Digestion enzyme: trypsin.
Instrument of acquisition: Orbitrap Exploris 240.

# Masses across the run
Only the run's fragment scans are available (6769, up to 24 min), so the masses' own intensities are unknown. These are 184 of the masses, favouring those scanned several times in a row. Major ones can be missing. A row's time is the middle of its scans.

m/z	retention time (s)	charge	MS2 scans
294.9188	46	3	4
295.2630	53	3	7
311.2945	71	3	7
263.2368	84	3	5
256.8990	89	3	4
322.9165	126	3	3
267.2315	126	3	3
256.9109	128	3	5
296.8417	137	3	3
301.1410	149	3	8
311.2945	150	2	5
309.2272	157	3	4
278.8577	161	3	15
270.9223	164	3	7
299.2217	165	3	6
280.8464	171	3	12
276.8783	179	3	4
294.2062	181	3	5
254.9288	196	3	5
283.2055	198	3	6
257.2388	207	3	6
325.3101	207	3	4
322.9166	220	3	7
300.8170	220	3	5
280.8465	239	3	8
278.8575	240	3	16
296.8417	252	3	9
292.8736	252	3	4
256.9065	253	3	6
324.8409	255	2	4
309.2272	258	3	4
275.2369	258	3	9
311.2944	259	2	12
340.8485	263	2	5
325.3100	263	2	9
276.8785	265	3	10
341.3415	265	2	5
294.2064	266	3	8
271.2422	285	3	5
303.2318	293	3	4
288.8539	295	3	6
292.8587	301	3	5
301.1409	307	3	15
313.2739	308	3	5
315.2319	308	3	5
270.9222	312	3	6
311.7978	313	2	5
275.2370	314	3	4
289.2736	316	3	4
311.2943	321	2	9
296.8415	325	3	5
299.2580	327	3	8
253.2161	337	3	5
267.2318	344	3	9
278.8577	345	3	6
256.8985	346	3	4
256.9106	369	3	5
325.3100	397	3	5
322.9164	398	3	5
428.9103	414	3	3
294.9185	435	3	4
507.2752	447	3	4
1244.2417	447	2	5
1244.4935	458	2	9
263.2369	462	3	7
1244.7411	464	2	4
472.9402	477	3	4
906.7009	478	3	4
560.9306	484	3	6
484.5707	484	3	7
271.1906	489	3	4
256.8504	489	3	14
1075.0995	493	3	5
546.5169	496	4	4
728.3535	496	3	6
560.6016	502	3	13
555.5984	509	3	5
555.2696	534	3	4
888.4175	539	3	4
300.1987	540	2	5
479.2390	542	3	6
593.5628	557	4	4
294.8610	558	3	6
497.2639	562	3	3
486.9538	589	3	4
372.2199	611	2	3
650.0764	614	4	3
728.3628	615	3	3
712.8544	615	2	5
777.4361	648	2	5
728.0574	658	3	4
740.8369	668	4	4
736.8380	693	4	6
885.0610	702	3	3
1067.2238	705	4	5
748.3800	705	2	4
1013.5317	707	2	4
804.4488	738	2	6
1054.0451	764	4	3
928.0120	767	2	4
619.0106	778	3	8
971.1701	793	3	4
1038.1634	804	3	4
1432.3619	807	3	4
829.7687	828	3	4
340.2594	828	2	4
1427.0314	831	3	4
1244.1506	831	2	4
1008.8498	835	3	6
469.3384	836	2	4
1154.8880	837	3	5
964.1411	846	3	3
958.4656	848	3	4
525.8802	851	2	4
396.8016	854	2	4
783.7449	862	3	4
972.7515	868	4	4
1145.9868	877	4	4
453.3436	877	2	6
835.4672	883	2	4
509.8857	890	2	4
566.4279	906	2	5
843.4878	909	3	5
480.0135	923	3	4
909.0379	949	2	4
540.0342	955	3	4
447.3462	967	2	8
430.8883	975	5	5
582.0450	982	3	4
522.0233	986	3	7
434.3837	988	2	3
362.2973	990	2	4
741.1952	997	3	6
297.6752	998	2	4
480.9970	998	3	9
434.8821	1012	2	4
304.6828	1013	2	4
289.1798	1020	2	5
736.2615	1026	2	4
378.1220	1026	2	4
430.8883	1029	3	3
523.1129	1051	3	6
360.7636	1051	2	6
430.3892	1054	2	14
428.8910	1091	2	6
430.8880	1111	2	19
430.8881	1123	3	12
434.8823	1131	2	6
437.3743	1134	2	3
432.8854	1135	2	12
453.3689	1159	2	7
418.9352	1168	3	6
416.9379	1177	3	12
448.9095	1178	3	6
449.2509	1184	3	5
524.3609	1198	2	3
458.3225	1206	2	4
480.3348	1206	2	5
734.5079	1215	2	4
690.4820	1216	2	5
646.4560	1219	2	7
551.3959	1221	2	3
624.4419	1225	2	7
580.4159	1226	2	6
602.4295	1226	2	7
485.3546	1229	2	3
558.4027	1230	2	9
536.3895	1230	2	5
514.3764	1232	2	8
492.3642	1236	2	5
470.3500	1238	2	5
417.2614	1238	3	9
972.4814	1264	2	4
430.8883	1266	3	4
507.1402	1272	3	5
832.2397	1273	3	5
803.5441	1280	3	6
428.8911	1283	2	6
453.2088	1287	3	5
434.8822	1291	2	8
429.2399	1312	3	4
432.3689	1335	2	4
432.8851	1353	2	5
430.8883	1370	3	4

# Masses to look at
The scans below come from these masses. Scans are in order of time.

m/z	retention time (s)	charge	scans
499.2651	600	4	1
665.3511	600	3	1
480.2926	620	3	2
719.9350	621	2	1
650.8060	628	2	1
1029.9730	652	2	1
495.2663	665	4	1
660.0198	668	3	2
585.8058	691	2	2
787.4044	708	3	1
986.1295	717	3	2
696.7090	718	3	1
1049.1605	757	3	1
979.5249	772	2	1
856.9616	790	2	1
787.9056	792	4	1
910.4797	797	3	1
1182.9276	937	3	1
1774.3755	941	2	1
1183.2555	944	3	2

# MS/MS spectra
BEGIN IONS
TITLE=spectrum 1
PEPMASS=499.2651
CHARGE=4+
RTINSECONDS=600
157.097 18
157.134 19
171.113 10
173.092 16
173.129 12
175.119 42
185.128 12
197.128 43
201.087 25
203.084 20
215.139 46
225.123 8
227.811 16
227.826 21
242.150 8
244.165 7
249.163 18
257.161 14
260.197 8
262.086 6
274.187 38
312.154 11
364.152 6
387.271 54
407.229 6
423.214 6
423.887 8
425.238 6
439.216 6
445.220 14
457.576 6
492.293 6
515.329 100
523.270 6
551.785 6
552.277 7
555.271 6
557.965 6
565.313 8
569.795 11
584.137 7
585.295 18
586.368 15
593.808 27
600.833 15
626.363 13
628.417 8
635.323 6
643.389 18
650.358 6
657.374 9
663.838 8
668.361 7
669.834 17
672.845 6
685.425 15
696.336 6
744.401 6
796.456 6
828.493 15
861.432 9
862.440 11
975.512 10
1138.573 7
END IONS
Marked peaks: {"515.329": "y4", "387.271": "y3", "215.139": "a2", "175.119": "y1", "274.187": "y2", "593.808": "b10-H2O++", "643.389": "y6", "586.368": "y5", "257.161": "y2-NH3", "626.363": "y6-NH3", "312.154": "b3-H2O", "242.150": "internal-QL", "225.123": "b2-H2O", "668.361": "b6-H2O", "796.456": "b7-H2O", "425.238": "b4-H2O", "262.086": "internal-NM[Oxidation]"}
Best hit: EISLKDKFENM[Oxidation]GAQLVR (confidence 0.90)

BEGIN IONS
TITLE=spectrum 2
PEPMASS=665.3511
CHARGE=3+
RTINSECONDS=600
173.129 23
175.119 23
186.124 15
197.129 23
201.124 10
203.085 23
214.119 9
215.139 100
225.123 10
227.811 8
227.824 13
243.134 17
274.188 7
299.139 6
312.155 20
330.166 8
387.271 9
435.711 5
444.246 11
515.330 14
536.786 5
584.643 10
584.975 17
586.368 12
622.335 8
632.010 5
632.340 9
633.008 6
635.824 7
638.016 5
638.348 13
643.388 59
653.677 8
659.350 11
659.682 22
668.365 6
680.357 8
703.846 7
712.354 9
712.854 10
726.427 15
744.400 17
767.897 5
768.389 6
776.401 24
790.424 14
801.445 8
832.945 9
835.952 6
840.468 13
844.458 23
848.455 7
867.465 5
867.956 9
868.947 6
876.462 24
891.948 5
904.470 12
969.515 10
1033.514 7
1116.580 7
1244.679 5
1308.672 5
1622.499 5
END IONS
Same neutral mass as scan 1, in a different charge state and at about the same time. The peaks in common include that scan's y1, y2, y3, y4, y5 and y6.
Marked peaks: {"215.139": "a2", "643.388": "y6", "876.462": "y15++", "776.401": "y13++", "844.458": "y15-CH4SO++", "173.129": "internal-IS-CO", "175.119": "y1", "659.682": "prec-NH3+++", "312.155": "b3-H2O", "584.975": "y15+++ M+1", "744.400": "y13-CH4SO++", "243.134": "b2", "726.427": "y7-CH4SO", "515.330": "y4", "790.424": "y7", "840.468": "y8-CH4SO", "904.470": "y8", "586.368": "y5", "444.246": "internal-SLKD", "659.350": "prec-H2O+++", "584.643": "y15+++", "969.515": "y9-CH4SO", "712.854": "y12++ M+1", "201.124": "internal-IS", "225.123": "b2-H2O", "387.271": "y3", "712.354": "y12++", "832.945": "y14++", "680.357": "y12-CH4SO++", "622.335": "y16+++", "330.166": "b3", "1033.514": "y9", "703.846": "y12-NH3++", "1116.580": "y10-CH4SO", "274.188": "y2", "668.365": "b6-H2O", "1244.679": "y11-CH4SO", "1308.672": "y11", "536.786": "b9-H2O++"}
Best hit: EISLKDKFENM[Oxidation]GAQLVR (confidence 0.99)

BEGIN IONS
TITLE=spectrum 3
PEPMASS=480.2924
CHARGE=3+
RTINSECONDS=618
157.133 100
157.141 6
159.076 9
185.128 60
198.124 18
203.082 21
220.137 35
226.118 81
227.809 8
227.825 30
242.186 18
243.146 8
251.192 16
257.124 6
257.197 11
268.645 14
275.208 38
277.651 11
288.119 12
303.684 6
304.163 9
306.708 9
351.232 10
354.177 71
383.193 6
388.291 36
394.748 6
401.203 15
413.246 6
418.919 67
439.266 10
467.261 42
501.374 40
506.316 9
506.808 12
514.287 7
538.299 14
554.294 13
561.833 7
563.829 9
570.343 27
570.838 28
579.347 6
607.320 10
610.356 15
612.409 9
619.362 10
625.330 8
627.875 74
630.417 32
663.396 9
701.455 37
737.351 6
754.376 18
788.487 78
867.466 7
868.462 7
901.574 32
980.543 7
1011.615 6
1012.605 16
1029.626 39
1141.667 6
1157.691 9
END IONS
Marked peaks: {"157.133": "a2", "226.118": "internal-PQ", "788.487": "y7", "627.875": "y11++", "354.177": "internal-PQQ", "418.919": "y11+++", "185.128": "b2", "467.261": "internal-PQQI", "501.374": "y4", "1029.626": "y9", "275.208": "y2", "701.455": "y6", "388.291": "y3", "901.574": "y8", "630.417": "y5", "570.838": "y10-NH3++", "570.343": "y10-H2O++", "198.124": "internal-PQ-CO", "242.186": "internal-LK", "251.192": "y4++", "1012.605": "y9-NH3", "401.203": "internal-ISAE", "538.299": "b5", "554.294": "internal-PQQIS", "506.808": "y9-NH3++", "288.119": "internal-SAE", "257.197": "y2-H2O", "619.362": "y11-NH3++", "351.232": "y6++", "1157.691": "y10", "159.076": "internal-SA", "306.708": "y5-H2O++", "663.396": "y12++", "612.409": "y5-H2O", "506.316": "y9-H2O++", "625.330": "internal-PQQISA", "579.347": "y10++", "394.748": "y7++", "1011.615": "y9-H2O", "257.124": "internal-QQ"}
Best hit: LAPQQISAEILKK (confidence 0.99)

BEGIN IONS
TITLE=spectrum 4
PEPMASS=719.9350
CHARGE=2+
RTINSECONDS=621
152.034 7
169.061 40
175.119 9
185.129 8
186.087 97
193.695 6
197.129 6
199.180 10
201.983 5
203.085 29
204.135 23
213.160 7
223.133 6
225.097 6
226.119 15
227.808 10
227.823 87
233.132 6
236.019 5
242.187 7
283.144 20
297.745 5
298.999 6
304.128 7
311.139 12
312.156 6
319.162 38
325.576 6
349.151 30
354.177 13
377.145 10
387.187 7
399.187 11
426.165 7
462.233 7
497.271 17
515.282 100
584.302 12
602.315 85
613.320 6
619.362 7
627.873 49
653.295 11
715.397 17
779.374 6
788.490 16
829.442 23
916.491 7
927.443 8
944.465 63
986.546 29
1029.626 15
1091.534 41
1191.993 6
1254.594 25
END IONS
Same neutral mass as scan 3, in a different charge state and at about the same time. Shared peaks include that scan's b2, y7, y9 and y11++.
Marked peaks: {"627.873": "y11++", "788.490": "y7", "1029.626": "y9", "185.129": "b2", "619.362": "y11-NH3++"}
Best hit: LAPQQISAEILKK (confidence 0.90)

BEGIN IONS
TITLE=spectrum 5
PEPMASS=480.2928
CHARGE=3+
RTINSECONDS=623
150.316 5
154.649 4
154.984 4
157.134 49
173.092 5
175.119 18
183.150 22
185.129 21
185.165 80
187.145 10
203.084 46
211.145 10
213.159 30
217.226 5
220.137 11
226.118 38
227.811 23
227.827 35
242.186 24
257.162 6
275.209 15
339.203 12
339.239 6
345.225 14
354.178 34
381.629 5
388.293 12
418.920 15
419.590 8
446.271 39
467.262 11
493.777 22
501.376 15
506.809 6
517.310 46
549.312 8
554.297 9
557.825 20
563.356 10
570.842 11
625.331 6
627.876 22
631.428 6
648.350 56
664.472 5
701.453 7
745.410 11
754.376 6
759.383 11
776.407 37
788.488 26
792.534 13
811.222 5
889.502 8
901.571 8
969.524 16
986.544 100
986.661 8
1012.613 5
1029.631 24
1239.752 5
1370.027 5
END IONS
The same neutral mass as scan 4, in a different charge state and at about the same time. Shared peaks include scan 4's b2, y7, y9 and y11++.
Marked peaks: {"157.134": "a2", "788.488": "y7", "1029.631": "y9", "627.876": "y11++", "185.129": "b2", "418.920": "y11+++", "501.376": "y4", "275.209": "y2", "388.293": "y3", "901.571": "y8", "701.453": "y6", "506.809": "y9-NH3++", "1012.613": "y9-NH3"}
Best hit: LAPQQISAEILKK (confidence 0.99)

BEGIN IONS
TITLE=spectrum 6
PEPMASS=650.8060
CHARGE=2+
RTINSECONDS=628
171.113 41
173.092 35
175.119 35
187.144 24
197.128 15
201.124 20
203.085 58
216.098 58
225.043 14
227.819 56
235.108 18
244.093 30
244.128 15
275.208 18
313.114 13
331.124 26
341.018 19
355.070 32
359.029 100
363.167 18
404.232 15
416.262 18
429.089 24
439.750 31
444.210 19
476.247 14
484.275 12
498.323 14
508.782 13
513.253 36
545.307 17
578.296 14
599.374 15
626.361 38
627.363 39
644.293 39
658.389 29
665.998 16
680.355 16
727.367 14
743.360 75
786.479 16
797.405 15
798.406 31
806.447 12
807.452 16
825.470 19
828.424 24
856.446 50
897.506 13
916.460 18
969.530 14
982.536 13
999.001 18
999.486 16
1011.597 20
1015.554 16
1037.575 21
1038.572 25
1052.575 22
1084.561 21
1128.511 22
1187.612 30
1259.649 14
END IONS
Marked peaks: {"173.092": "b2", "1128.511": "y10", "201.124": "y2-NH3", "999.486": "y9", "680.355": "y6"}
Best hit: TAEGDFYALDAK (confidence 0.90)
Probable second peptide in the scan: LGADFVYGGTKTEAGNGGDKLEAVAR/4 at m/z 649.83, with b2 171.113, y1 175.119, y4 416.262, y5 545.307, y6 658.389, y7 786.479, y10 1015.554

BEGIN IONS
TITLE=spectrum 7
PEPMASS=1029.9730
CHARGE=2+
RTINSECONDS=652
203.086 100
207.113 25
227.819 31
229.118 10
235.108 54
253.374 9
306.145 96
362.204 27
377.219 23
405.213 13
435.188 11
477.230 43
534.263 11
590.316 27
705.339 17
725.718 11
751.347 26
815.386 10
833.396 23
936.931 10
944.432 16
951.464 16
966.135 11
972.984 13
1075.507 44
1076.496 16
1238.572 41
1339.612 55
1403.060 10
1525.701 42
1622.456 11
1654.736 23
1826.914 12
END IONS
Marked peaks: {"306.145": "b3", "1339.612": "y12", "235.108": "b2", "1075.507": "y10", "477.230": "y5", "1525.701": "y13", "1238.572": "y11", "362.204": "y4", "590.316": "y6", "207.113": "a2", "833.396": "y8", "1654.736": "y14", "377.219": "a4", "705.339": "y7", "944.432": "y9-NH3", "405.213": "b4", "229.118": "internal-VE", "815.386": "y8-H2O"}
Best hit: YAAVEWTYNQQDIN[Deamidated]GSAK (confidence 0.99)

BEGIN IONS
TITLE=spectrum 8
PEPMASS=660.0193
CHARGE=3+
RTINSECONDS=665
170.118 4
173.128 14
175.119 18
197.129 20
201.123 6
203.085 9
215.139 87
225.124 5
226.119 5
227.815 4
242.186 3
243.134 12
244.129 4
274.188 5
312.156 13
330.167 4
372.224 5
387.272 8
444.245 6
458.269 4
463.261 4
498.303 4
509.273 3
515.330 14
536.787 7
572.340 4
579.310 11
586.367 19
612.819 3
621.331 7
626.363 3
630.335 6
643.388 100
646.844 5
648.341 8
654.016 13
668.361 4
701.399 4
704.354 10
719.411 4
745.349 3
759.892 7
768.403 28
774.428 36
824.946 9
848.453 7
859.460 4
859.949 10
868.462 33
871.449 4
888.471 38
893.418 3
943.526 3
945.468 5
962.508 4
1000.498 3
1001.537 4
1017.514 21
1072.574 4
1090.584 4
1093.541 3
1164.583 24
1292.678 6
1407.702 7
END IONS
Relative to scan 1, this peptide measures about 16.00 Da lighter. Shared peaks include scan 1's y1, y2, y3, y4, y5 and y6.
Marked peaks: {"643.388": "y6", "215.139": "a2", "888.471": "y8", "774.428": "y7", "868.462": "y15++", "768.403": "y13++", "1164.583": "y10", "1017.514": "y9", "586.367": "y5", "175.119": "y1", "515.330": "y4", "173.128": "internal-IS-CO", "312.156": "b3-H2O", "654.016": "prec-H2O+++", "243.134": "b2", "579.310": "y15+++", "704.354": "y12++", "859.949": "y15-NH3++", "824.946": "y14++", "387.272": "y3", "759.892": "y13-NH3++", "536.787": "b9-H2O++", "1407.702": "y12", "201.123": "internal-IS", "444.245": "internal-SLKD", "1292.678": "y11", "225.124": "b2-H2O", "274.188": "y2", "646.844": "y11++", "372.224": "internal-KDK", "668.361": "b6-H2O", "871.449": "y8-NH3", "244.129": "internal-KD", "498.303": "y4-NH3", "330.167": "b3", "1072.574": "b9-H2O", "859.460": "y15-H2O++", "1090.584": "b9", "626.363": "y6-NH3", "242.186": "internal-LK", "943.526": "b8-H2O"}
Best hit: EISLKDKFENMGAQLVR (confidence 0.99)

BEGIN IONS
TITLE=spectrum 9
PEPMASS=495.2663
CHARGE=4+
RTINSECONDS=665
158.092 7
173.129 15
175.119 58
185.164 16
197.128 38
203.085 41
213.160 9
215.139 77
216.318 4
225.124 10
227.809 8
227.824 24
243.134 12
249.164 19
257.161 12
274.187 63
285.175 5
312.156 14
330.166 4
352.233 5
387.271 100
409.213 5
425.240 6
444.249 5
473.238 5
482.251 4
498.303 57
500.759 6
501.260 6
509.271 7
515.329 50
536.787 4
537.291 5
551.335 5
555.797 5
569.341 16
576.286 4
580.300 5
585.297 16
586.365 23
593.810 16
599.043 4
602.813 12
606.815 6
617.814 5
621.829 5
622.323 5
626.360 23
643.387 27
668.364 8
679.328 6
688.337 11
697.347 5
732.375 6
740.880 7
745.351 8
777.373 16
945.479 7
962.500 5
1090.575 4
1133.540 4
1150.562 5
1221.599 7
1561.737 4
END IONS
Same neutral mass as scan 8, at another charge and at about the same time. Shared peaks include scan 8's b3, b9, y1, y2, y3, y4, y5 and y6.
Marked peaks: {"387.271": "y3", "215.139": "a2", "274.187": "y2", "175.119": "y1", "498.303": "y4-NH3", "515.329": "y4", "643.387": "y6", "626.360": "y6-NH3", "586.365": "y5", "185.164": "internal-LV-CO", "569.341": "y5-NH3", "593.810": "b10-H2O++", "312.156": "b3-H2O", "602.813": "b10++", "257.161": "y2-NH3", "243.134": "b2", "688.337": "b12-NH3++", "225.124": "b2-H2O", "213.160": "internal-LV", "668.364": "b6-H2O", "158.092": "y1-NH3", "425.240": "b4-H2O", "285.175": "y5-NH3++", "537.291": "b9-H2O++ M+1", "330.166": "b3", "1090.575": "b9", "536.787": "b9-H2O++"}
Best hit: EISLKDKFENMGAQLVR (confidence 0.99)

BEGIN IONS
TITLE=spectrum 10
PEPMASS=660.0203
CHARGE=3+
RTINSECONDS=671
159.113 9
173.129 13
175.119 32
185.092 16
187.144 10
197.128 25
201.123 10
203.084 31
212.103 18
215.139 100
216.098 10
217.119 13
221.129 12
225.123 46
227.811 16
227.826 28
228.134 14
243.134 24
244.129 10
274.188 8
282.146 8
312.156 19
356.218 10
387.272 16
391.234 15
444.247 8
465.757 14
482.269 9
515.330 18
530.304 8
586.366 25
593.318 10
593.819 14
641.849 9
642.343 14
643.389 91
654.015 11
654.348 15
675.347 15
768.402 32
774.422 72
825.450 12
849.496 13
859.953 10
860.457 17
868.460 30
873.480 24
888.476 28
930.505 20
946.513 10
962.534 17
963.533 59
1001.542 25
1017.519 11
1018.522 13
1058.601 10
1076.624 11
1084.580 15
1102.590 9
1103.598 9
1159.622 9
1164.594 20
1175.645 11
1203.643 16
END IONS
The same neutral mass as scan 9, at another charge and at about the same time. The peaks in common include scan 9's b2, y1, y2, y3, y4, y5 and y6.
Marked peaks: {"215.139": "a2", "643.389": "y6", "774.422": "y7", "225.123": "b2-H2O", "175.119": "y1", "768.402": "y13++", "868.460": "y15++", "888.476": "y8", "586.366": "y5", "243.134": "b2", "1164.594": "y10", "312.156": "b3-H2O", "515.330": "y4", "860.457": "y15-NH3++ M+1", "387.272": "y3", "654.348": "prec-NH3+++", "593.819": "b10-H2O++", "173.129": "internal-IS-CO", "1018.522": "y9 M+1", "1017.519": "y9", "654.015": "prec-H2O+++", "244.129": "internal-KD", "201.123": "internal-IS", "859.953": "y15-NH3++", "274.188": "y2", "444.247": "internal-SLKD"}
Best hit: EISLKDKFENMGAQLVR (confidence 0.99)
Probable second peptide in the scan: RIEFEVVGATTP/2 at m/z 659.85, with y2 217.119, b5 675.347, b7 873.480, b8 930.505, b9 1001.542, b10 1102.590, b11 1203.643

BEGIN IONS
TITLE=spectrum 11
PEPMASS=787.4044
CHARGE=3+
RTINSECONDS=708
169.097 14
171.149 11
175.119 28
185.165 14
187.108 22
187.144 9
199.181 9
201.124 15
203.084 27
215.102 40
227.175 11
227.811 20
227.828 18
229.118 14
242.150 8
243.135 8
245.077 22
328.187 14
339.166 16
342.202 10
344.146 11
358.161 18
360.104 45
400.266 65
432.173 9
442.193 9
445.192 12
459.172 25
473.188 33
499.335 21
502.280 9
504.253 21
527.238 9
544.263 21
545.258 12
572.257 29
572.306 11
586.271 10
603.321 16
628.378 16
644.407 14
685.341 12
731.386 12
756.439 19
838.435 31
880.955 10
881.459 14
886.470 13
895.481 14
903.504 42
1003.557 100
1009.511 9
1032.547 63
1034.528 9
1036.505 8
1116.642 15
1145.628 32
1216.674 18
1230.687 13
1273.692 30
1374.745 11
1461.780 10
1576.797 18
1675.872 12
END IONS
Marked peaks: {"400.266": "y3", "1032.547": "y8", "360.104": "internal-DED", "903.504": "y7", "215.102": "b2", "473.188": "internal-DEDL", "1145.628": "y9", "838.435": "y15++", "1273.692": "y11", "572.257": "b5", "175.119": "y1", "459.172": "b4", "245.077": "internal-DE", "187.108": "a2", "544.263": "a5", "499.335": "y4", "756.439": "y6", "1576.797": "y14", "1216.674": "y10", "358.161": "internal-EDL", "628.378": "y5", "201.124": "internal-DL-CO", "229.118": "internal-DL", "328.187": "internal-IVD", "731.386": "y13++", "685.341": "b6", "1675.872": "y15", "1374.745": "y12", "344.146": "b3", "227.175": "internal-LI", "1461.780": "y13", "342.202": "internal-DLI", "199.181": "internal-LI-CO", "242.150": "internal-GAL", "243.135": "internal-LE"}
Best hit: VDEDLIVDSTGALEFQEVPKR (confidence 0.99)

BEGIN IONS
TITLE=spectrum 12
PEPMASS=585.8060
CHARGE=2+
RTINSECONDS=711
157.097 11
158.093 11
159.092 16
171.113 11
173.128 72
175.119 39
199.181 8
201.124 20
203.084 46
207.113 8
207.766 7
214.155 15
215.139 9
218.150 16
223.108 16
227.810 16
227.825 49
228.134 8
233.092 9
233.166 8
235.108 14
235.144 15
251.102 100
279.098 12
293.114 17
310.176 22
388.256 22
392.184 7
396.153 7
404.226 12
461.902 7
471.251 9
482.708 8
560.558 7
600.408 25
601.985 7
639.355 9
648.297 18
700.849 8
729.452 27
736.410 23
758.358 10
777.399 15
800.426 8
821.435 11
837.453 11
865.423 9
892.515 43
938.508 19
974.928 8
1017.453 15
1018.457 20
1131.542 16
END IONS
Marked peaks: {"251.102": "a2", "892.515": "y8", "729.452": "y7", "600.408": "y6", "388.256": "y4", "201.124": "y2-NH3", "218.150": "y2", "279.098": "b2", "392.184": "internal-YEV"}
Best hit: DYYEVLGIAK (confidence 0.99)

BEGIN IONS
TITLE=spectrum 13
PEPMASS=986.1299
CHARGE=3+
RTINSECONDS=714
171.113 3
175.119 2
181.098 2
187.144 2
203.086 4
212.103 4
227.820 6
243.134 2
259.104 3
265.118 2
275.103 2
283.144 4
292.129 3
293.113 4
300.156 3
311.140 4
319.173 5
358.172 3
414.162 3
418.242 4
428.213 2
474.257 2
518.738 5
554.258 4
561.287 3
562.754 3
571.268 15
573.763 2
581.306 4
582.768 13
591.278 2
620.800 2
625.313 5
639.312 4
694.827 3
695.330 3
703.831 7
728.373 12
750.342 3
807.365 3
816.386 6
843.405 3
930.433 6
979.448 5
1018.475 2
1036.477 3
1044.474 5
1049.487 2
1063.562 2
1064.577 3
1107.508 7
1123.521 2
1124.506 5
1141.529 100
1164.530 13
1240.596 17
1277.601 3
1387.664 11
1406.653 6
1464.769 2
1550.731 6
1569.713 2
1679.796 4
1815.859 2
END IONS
Marked peaks: {"1141.529": "y10", "1240.596": "y11", "571.268": "y10++", "1164.530": "b12", "582.768": "b12++", "728.373": "y6", "1387.664": "y12", "703.831": "b14++", "1107.508": "b11", "1406.653": "b14", "930.433": "y8", "1550.731": "y13", "816.386": "b8", "1044.474": "y9", "1124.506": "y10-NH3", "979.448": "b9", "319.173": "y3", "518.738": "b10++", "554.258": "b11++", "418.242": "y4", "581.306": "y5", "212.103": "internal-PN", "639.312": "b13++", "311.140": "internal-YF", "283.144": "internal-YF-CO", "293.113": "internal-EY", "1036.477": "b10", "358.172": "b4", "300.156": "internal-GLE", "292.129": "internal-QY", "843.405": "y7", "562.754": "y10-NH3++", "259.104": "b3", "695.330": "b14-H2O++ M+1", "171.113": "internal-GL", "414.162": "internal-PNSD", "694.827": "b14-H2O++", "1569.713": "b15", "243.134": "internal-LE", "573.763": "b12-H2O++", "1123.521": "y10-H2O", "275.103": "internal-EY-H2O", "1815.859": "b17", "265.118": "internal-EY-CO", "175.119": "y1", "620.800": "y11++"}
Best hit: NSGVKDSQYGAGLEYFVPNSDFYVSGR (confidence 0.99)

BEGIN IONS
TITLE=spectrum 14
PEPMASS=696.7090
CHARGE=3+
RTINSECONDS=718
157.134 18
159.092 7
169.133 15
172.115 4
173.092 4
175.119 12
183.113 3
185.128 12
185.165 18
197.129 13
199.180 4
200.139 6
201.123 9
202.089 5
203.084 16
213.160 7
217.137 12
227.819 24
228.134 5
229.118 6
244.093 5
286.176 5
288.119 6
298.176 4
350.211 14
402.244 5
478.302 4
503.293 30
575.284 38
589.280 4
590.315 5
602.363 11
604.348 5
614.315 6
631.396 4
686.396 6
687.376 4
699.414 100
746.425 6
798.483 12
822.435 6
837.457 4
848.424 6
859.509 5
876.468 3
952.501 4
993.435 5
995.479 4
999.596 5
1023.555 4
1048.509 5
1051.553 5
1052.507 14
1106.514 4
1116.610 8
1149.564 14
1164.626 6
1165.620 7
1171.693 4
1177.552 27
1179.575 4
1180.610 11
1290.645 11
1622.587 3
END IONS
Marked peaks: none
Best hit: no reliable match

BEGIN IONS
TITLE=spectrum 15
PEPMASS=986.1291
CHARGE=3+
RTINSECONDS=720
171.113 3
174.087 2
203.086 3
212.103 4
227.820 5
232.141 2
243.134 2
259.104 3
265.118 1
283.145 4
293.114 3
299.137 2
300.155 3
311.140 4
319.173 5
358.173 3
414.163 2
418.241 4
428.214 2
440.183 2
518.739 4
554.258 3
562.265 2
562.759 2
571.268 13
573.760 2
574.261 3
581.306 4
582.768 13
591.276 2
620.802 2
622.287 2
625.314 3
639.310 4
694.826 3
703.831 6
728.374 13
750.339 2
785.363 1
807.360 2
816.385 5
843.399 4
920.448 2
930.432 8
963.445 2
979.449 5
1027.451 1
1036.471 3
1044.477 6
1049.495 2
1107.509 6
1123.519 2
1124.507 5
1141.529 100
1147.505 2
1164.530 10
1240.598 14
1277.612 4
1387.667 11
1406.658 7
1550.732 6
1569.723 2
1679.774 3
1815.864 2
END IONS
Same precursor as scan 13 and at about the same time. Recurring here: scan 13's y8, y9, y10, y10++, y11, y11++, y12 and y13.
Marked peaks: {"1141.529": "y10", "1240.598": "y11", "728.374": "y6", "571.268": "y10++", "582.768": "b12++", "1387.667": "y12", "1164.530": "b12", "930.432": "y8", "1406.658": "b14", "1107.509": "b11", "1044.477": "y9", "703.831": "b14++", "1550.732": "y13", "979.449": "b9", "1124.507": "y10-NH3", "816.385": "b8", "319.173": "y3", "639.310": "b13++", "311.140": "internal-YF", "843.399": "y7", "518.739": "b10++", "1277.612": "b13", "581.306": "y5", "418.241": "y4", "283.145": "internal-YF-CO", "212.103": "internal-PN", "358.173": "b4", "554.258": "b11++", "1679.774": "y14", "259.104": "b3", "171.113": "internal-GL", "694.826": "b14-H2O++", "574.261": "b12-NH3++", "293.114": "internal-EY", "1036.471": "b10", "300.155": "internal-GLE", "1815.864": "b17", "562.759": "y10-NH3++", "440.183": "internal-EYF", "1569.723": "b15", "243.134": "internal-LE", "573.760": "b12-H2O++", "620.802": "y11++", "414.163": "internal-PNSD", "1123.519": "y10-H2O", "232.141": "y2", "1147.505": "b12-NH3", "299.137": "internal-PNS", "562.265": "y10-H2O++", "174.087": "a2", "265.118": "internal-EY-CO", "785.363": "b15++", "1027.451": "y9-NH3"}
Best hit: NSGVKDSQYGAGLEYFVPNSDFYVSGR (confidence 0.99)

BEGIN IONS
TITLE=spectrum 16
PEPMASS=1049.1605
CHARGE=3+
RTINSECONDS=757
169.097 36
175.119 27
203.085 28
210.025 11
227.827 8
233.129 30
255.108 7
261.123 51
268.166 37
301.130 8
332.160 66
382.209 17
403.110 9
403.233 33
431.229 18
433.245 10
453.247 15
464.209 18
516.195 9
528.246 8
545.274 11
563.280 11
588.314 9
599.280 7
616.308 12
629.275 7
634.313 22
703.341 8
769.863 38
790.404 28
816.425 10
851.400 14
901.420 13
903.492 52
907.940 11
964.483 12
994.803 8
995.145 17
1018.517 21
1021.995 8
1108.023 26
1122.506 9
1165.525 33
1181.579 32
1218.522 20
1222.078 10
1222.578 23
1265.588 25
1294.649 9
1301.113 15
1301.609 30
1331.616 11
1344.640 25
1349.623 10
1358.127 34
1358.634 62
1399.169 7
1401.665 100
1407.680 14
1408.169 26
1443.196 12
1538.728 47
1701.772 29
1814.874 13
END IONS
Marked peaks: {"1401.665": "y13", "332.160": "b3", "1358.634": "y25++ M+1", "903.492": "y9", "261.123": "b2", "1538.728": "y14", "769.863": "y14++", "268.166": "internal-PAV", "169.097": "internal-PA", "1358.127": "y25++", "403.233": "a4", "1165.525": "y21++", "1181.579": "y11", "233.129": "a2", "1301.609": "y24++ M+1", "1701.772": "y15", "790.404": "y8", "175.119": "y1", "1108.023": "y20++", "1265.588": "y23++", "1344.640": "y12", "1222.578": "y22++ M+1", "634.313": "y6", "1018.517": "y10", "1218.522": "b12", "464.209": "y4", "431.229": "b4", "382.209": "internal-PAVN", "995.145": "y28+++ M+1", "1301.113": "y24++", "453.247": "internal-PAVNA", "851.400": "y15++", "1407.680": "y26++", "1814.874": "y16", "901.420": "b17++", "1443.196": "y27++", "964.483": "y17++", "616.308": "b6", "907.940": "y16++", "545.274": "b5", "1331.616": "b13", "563.280": "y5", "816.425": "b8", "1222.078": "y22++", "1349.623": "y25-NH3++", "588.314": "a6", "403.110": "internal-DGDD", "301.130": "internal-YH", "994.803": "y28+++", "1021.995": "y18++", "703.341": "b7", "528.246": "b5-NH3", "599.280": "b6-NH3", "1399.169": "y26-NH3++"}
Best hit: YPAVNASIDGDDIIYHGYYDIGVAVSSDR (confidence 0.99)

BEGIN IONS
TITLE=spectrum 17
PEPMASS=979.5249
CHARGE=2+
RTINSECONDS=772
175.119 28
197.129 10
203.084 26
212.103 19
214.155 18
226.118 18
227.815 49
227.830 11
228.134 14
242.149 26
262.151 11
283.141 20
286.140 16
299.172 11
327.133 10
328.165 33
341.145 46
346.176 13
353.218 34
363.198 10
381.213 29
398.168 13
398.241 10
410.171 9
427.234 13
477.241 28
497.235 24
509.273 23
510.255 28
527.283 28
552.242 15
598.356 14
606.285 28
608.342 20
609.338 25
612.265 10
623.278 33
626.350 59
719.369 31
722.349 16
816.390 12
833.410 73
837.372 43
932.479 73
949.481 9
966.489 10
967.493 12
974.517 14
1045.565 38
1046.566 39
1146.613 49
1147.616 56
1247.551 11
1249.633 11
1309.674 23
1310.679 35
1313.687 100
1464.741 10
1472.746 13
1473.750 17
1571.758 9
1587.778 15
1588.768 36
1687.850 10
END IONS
Marked peaks: {"1313.687": "y11", "175.119": "y1", "974.517": "y8", "427.234": "b4-H2O"}
Best hit: SLPFTVPELPMQTQTIR (confidence 0.60); else other (confidence 0.40)
Probable second peptide in the scan: QLGVEVPQDPNAVDYYTLVNLENTSR/3 at m/z 978.82, with b2 242.149, y2 262.151, b3 299.172, y3 363.198, b4 398.241, y4 477.241, b5 527.283, y5 606.285, b6 626.350, y6 719.369, y7 833.410, y8 932.479, b9 966.489, y9 1045.565, y10 1146.613, y11 1309.674, y12 1472.746

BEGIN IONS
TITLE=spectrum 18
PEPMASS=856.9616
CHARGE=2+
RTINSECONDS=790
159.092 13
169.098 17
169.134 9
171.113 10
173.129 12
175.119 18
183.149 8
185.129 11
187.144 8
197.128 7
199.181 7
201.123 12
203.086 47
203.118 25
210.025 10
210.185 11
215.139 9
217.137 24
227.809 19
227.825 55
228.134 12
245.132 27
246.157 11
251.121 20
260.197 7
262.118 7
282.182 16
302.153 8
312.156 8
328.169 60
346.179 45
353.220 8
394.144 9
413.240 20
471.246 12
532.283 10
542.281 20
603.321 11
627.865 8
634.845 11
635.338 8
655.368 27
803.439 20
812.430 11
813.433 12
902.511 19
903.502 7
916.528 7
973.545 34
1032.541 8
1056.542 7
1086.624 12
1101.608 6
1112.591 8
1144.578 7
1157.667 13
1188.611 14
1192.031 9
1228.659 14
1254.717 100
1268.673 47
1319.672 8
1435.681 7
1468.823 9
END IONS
Marked peaks: {"328.169": "b3-H2O", "1268.673": "y11", "346.179": "b3", "245.132": "b2", "217.137": "a2", "542.281": "y9-NH3++", "175.119": "y1", "159.092": "W immonium", "246.157": "y2", "634.845": "y11++"}
Best hit: MLTVPAVQQWIAEAR (confidence 0.65); else other (confidence 0.35)

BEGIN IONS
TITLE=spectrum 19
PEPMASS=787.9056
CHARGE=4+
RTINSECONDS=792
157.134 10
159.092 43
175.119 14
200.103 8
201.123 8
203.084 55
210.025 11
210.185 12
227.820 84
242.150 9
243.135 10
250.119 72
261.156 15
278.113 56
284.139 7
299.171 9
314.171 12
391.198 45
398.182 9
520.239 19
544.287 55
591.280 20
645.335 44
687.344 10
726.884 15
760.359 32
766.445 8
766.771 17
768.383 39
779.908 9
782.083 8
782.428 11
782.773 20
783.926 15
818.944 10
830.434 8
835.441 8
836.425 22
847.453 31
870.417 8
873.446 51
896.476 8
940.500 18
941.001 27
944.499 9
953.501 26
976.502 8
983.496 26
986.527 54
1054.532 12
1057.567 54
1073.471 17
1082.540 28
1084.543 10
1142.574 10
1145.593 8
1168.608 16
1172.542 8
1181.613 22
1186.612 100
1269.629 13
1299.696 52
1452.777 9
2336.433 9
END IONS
Marked peaks: {"159.092": "W immonium", "768.383": "y5", "847.453": "y15++", "1082.540": "y8", "941.001": "y16++ M+1", "953.501": "y7", "983.496": "b9", "836.425": "b8", "1181.613": "y9", "940.500": "y16++", "726.884": "y12++", "175.119": "y1", "1269.629": "b12", "1054.532": "b10", "157.134": "a2", "818.944": "y14++", "1452.777": "y12", "242.150": "internal-GAL", "299.171": "b3", "896.476": "y6"}
Best hit: AINIHTDAFASQWGALGTLVEGKPYWFR (confidence 0.99)

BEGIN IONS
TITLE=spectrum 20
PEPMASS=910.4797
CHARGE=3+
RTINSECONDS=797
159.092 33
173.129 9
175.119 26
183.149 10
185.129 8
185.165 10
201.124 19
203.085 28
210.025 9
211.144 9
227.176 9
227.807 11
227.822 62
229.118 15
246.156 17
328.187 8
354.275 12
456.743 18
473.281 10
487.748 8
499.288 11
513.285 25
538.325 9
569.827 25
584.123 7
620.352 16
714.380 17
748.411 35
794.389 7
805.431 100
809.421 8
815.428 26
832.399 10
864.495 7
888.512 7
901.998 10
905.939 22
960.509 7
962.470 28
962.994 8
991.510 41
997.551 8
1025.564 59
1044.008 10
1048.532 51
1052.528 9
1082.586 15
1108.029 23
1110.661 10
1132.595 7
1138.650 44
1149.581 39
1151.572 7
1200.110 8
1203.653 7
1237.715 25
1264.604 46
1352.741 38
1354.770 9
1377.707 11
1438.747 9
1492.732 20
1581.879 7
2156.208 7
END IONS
Marked peaks: {"805.431": "y8", "1025.564": "b9", "1048.532": "y10", "1264.604": "y12", "1138.650": "b10", "991.510": "y9", "1149.581": "y11", "1352.741": "b12", "748.411": "y7", "159.092": "W immonium", "175.119": "y1", "815.428": "b7", "513.285": "b9++", "569.827": "b10++", "1237.715": "b11", "1492.732": "y14", "201.124": "internal-DI-CO", "456.743": "b8++", "714.380": "b6", "246.156": "y2", "620.352": "y5", "229.118": "internal-DI", "183.149": "internal-PL-CO", "473.281": "y4", "538.325": "internal-PLLVD", "211.144": "internal-PL", "227.176": "internal-LL", "487.748": "y9-NH3++", "328.187": "internal-LVD", "185.129": "internal-IA"}
Best hit: ITERVDTPLLVDIDTGWGGAFNIAR (confidence 0.99)

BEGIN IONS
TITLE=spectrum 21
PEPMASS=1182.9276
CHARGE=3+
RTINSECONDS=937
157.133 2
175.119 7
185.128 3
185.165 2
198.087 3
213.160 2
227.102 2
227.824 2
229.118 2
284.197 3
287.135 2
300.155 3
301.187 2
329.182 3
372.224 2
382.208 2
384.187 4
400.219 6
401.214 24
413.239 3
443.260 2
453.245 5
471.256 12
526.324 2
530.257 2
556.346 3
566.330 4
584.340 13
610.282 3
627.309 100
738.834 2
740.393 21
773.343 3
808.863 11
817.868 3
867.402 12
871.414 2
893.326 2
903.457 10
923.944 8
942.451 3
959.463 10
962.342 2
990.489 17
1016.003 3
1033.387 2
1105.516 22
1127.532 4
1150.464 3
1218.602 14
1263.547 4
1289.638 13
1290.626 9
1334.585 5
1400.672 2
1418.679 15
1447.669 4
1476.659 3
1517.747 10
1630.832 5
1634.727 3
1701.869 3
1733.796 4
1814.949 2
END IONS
Marked peaks: {"627.309": "y5", "401.214": "y3", "1105.516": "y9", "740.393": "y6", "990.489": "y8", "1418.679": "y12", "1218.602": "y10", "584.340": "b7", "1289.638": "y11", "471.256": "b6", "1517.747": "y13", "903.457": "y7", "175.119": "y1", "400.219": "b5", "453.245": "b6-H2O", "1630.832": "y14", "384.187": "y3-NH3", "566.330": "b7-H2O", "413.239": "internal-ALVE", "1701.869": "y15", "198.087": "b3-H2O", "329.182": "b4", "556.346": "a7", "300.155": "internal-VEA", "610.282": "y5-NH3", "185.128": "internal-AL", "284.197": "internal-AVL", "372.224": "a5", "229.118": "internal-VE", "443.260": "a6", "1400.672": "y12-H2O", "213.160": "internal-VL", "185.165": "internal-VL-CO", "1814.949": "y16", "530.257": "y4", "382.208": "b5-H2O", "287.135": "y2-NH3", "227.102": "internal-PE", "301.187": "a4", "157.133": "internal-AL-CO"}
Best hit: GSALAALNGDAGQYGESAVLALVEALDSYIPEPER (confidence 0.99)

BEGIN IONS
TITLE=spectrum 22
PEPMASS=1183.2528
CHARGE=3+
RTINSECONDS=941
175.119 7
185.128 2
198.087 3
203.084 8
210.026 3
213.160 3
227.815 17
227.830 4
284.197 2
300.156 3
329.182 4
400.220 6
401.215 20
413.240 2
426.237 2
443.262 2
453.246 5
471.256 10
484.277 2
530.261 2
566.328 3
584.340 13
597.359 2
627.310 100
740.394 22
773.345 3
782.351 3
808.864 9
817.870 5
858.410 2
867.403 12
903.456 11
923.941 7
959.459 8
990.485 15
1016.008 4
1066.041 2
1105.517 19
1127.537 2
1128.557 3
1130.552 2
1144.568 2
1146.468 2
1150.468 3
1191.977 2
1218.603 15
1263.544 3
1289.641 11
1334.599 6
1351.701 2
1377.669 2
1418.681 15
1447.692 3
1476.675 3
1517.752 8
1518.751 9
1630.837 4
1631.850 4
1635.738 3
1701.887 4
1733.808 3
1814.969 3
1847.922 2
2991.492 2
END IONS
Compared with scan 21, the neutral mass is about 0.98 Da heavier. The peaks in common include scan 21's y9, y10, y11, y12, y13, y14, y15 and y16.
Marked peaks: {"627.310": "y5", "740.394": "y6", "401.215": "y3", "1105.517": "y9", "990.485": "y8", "1218.603": "y10", "1418.681": "y12", "584.340": "b7", "1289.641": "y11", "903.456": "y7", "471.256": "b6", "1518.751": "y13 M+1", "1517.752": "y13", "175.119": "y1", "400.220": "b5", "453.246": "b6-H2O", "1631.850": "y14 M+1", "1701.887": "y15", "329.182": "b4", "1630.837": "y14", "1733.808": "b19", "1476.675": "b16", "300.156": "internal-ALN[Deamidated]", "1814.969": "y16", "566.328": "b7-H2O", "198.087": "b3-H2O", "213.160": "internal-VL", "530.261": "y4", "284.197": "internal-AVL", "413.240": "internal-ALVE", "1127.537": "b13", "185.128": "internal-AL", "443.262": "a6"}
Best hit: GSALAALN[Deamidated]GDAGQYGESAVLALVEALDSYIPEPER (confidence 0.85); else GSALAALNGDAGQ[Deamidated]YGESAVLALVEALDSYIPEPER (confidence 0.05)

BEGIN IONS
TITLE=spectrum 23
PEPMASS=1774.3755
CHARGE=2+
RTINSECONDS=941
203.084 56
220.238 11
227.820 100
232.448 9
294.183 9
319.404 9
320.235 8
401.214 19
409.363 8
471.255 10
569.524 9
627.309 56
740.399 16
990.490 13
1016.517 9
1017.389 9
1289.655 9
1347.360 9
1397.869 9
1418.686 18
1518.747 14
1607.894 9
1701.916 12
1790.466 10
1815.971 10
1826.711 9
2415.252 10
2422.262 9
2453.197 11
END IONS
The same neutral mass as scan 22, at another charge and at about the same time. Recurring here: that scan's b6, y3, y5, y6, y8, y11 and y12.
Marked peaks: {"627.309": "y5", "401.214": "y3", "1418.686": "y12", "740.399": "y6", "990.490": "y8", "471.255": "b6", "1289.655": "y11"}
Best hit: GSALAALN[Deamidated]GDAGQYGESAVLALVEALDSYIPEPER (confidence 0.55); else other (confidence 0.45)

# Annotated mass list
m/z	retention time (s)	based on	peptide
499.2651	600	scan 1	EISLKDKFENM[Oxidation]GAQLVR
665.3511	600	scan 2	EISLKDKFENM[Oxidation]GAQLVR
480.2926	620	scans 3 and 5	LAPQQISAEILKK
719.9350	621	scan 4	LAPQQISAEILKK
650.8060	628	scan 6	TAEGDFYALDAK
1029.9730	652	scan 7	YAAVEWTYNQQDIN[Deamidated]GSAK
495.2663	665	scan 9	EISLKDKFENMGAQLVR
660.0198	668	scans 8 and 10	EISLKDKFENMGAQLVR
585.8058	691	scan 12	DYYEVLGIAK
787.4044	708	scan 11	VDEDLIVDSTGALEFQEVPKR
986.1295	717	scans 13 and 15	NSGVKDSQYGAGLEYFVPNSDFYVSGR
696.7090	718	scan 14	no label
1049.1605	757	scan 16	YPAVNASIDGDDIIYHGYYDIGVAVSSDR
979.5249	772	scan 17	SLPFTVPELPMQTQTIR (uncertain)
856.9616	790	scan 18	MLTVPAVQQWIAEAR (uncertain)
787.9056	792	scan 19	AINIHTDAFASQWGALGTLVEGKPYWFR
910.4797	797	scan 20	ITERVDTPLLVDIDTGWGGAFNIAR
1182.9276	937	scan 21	GSALAALNGDAGQYGESAVLALVEALDSYIPEPER
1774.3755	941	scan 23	GSALAALN[Deamidated]GDAGQYGESAVLALVEALDSYIPEPER (uncertain)
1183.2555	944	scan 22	GSALAALN[Deamidated]GDAGQYGESAVLALVEALDSYIPEPER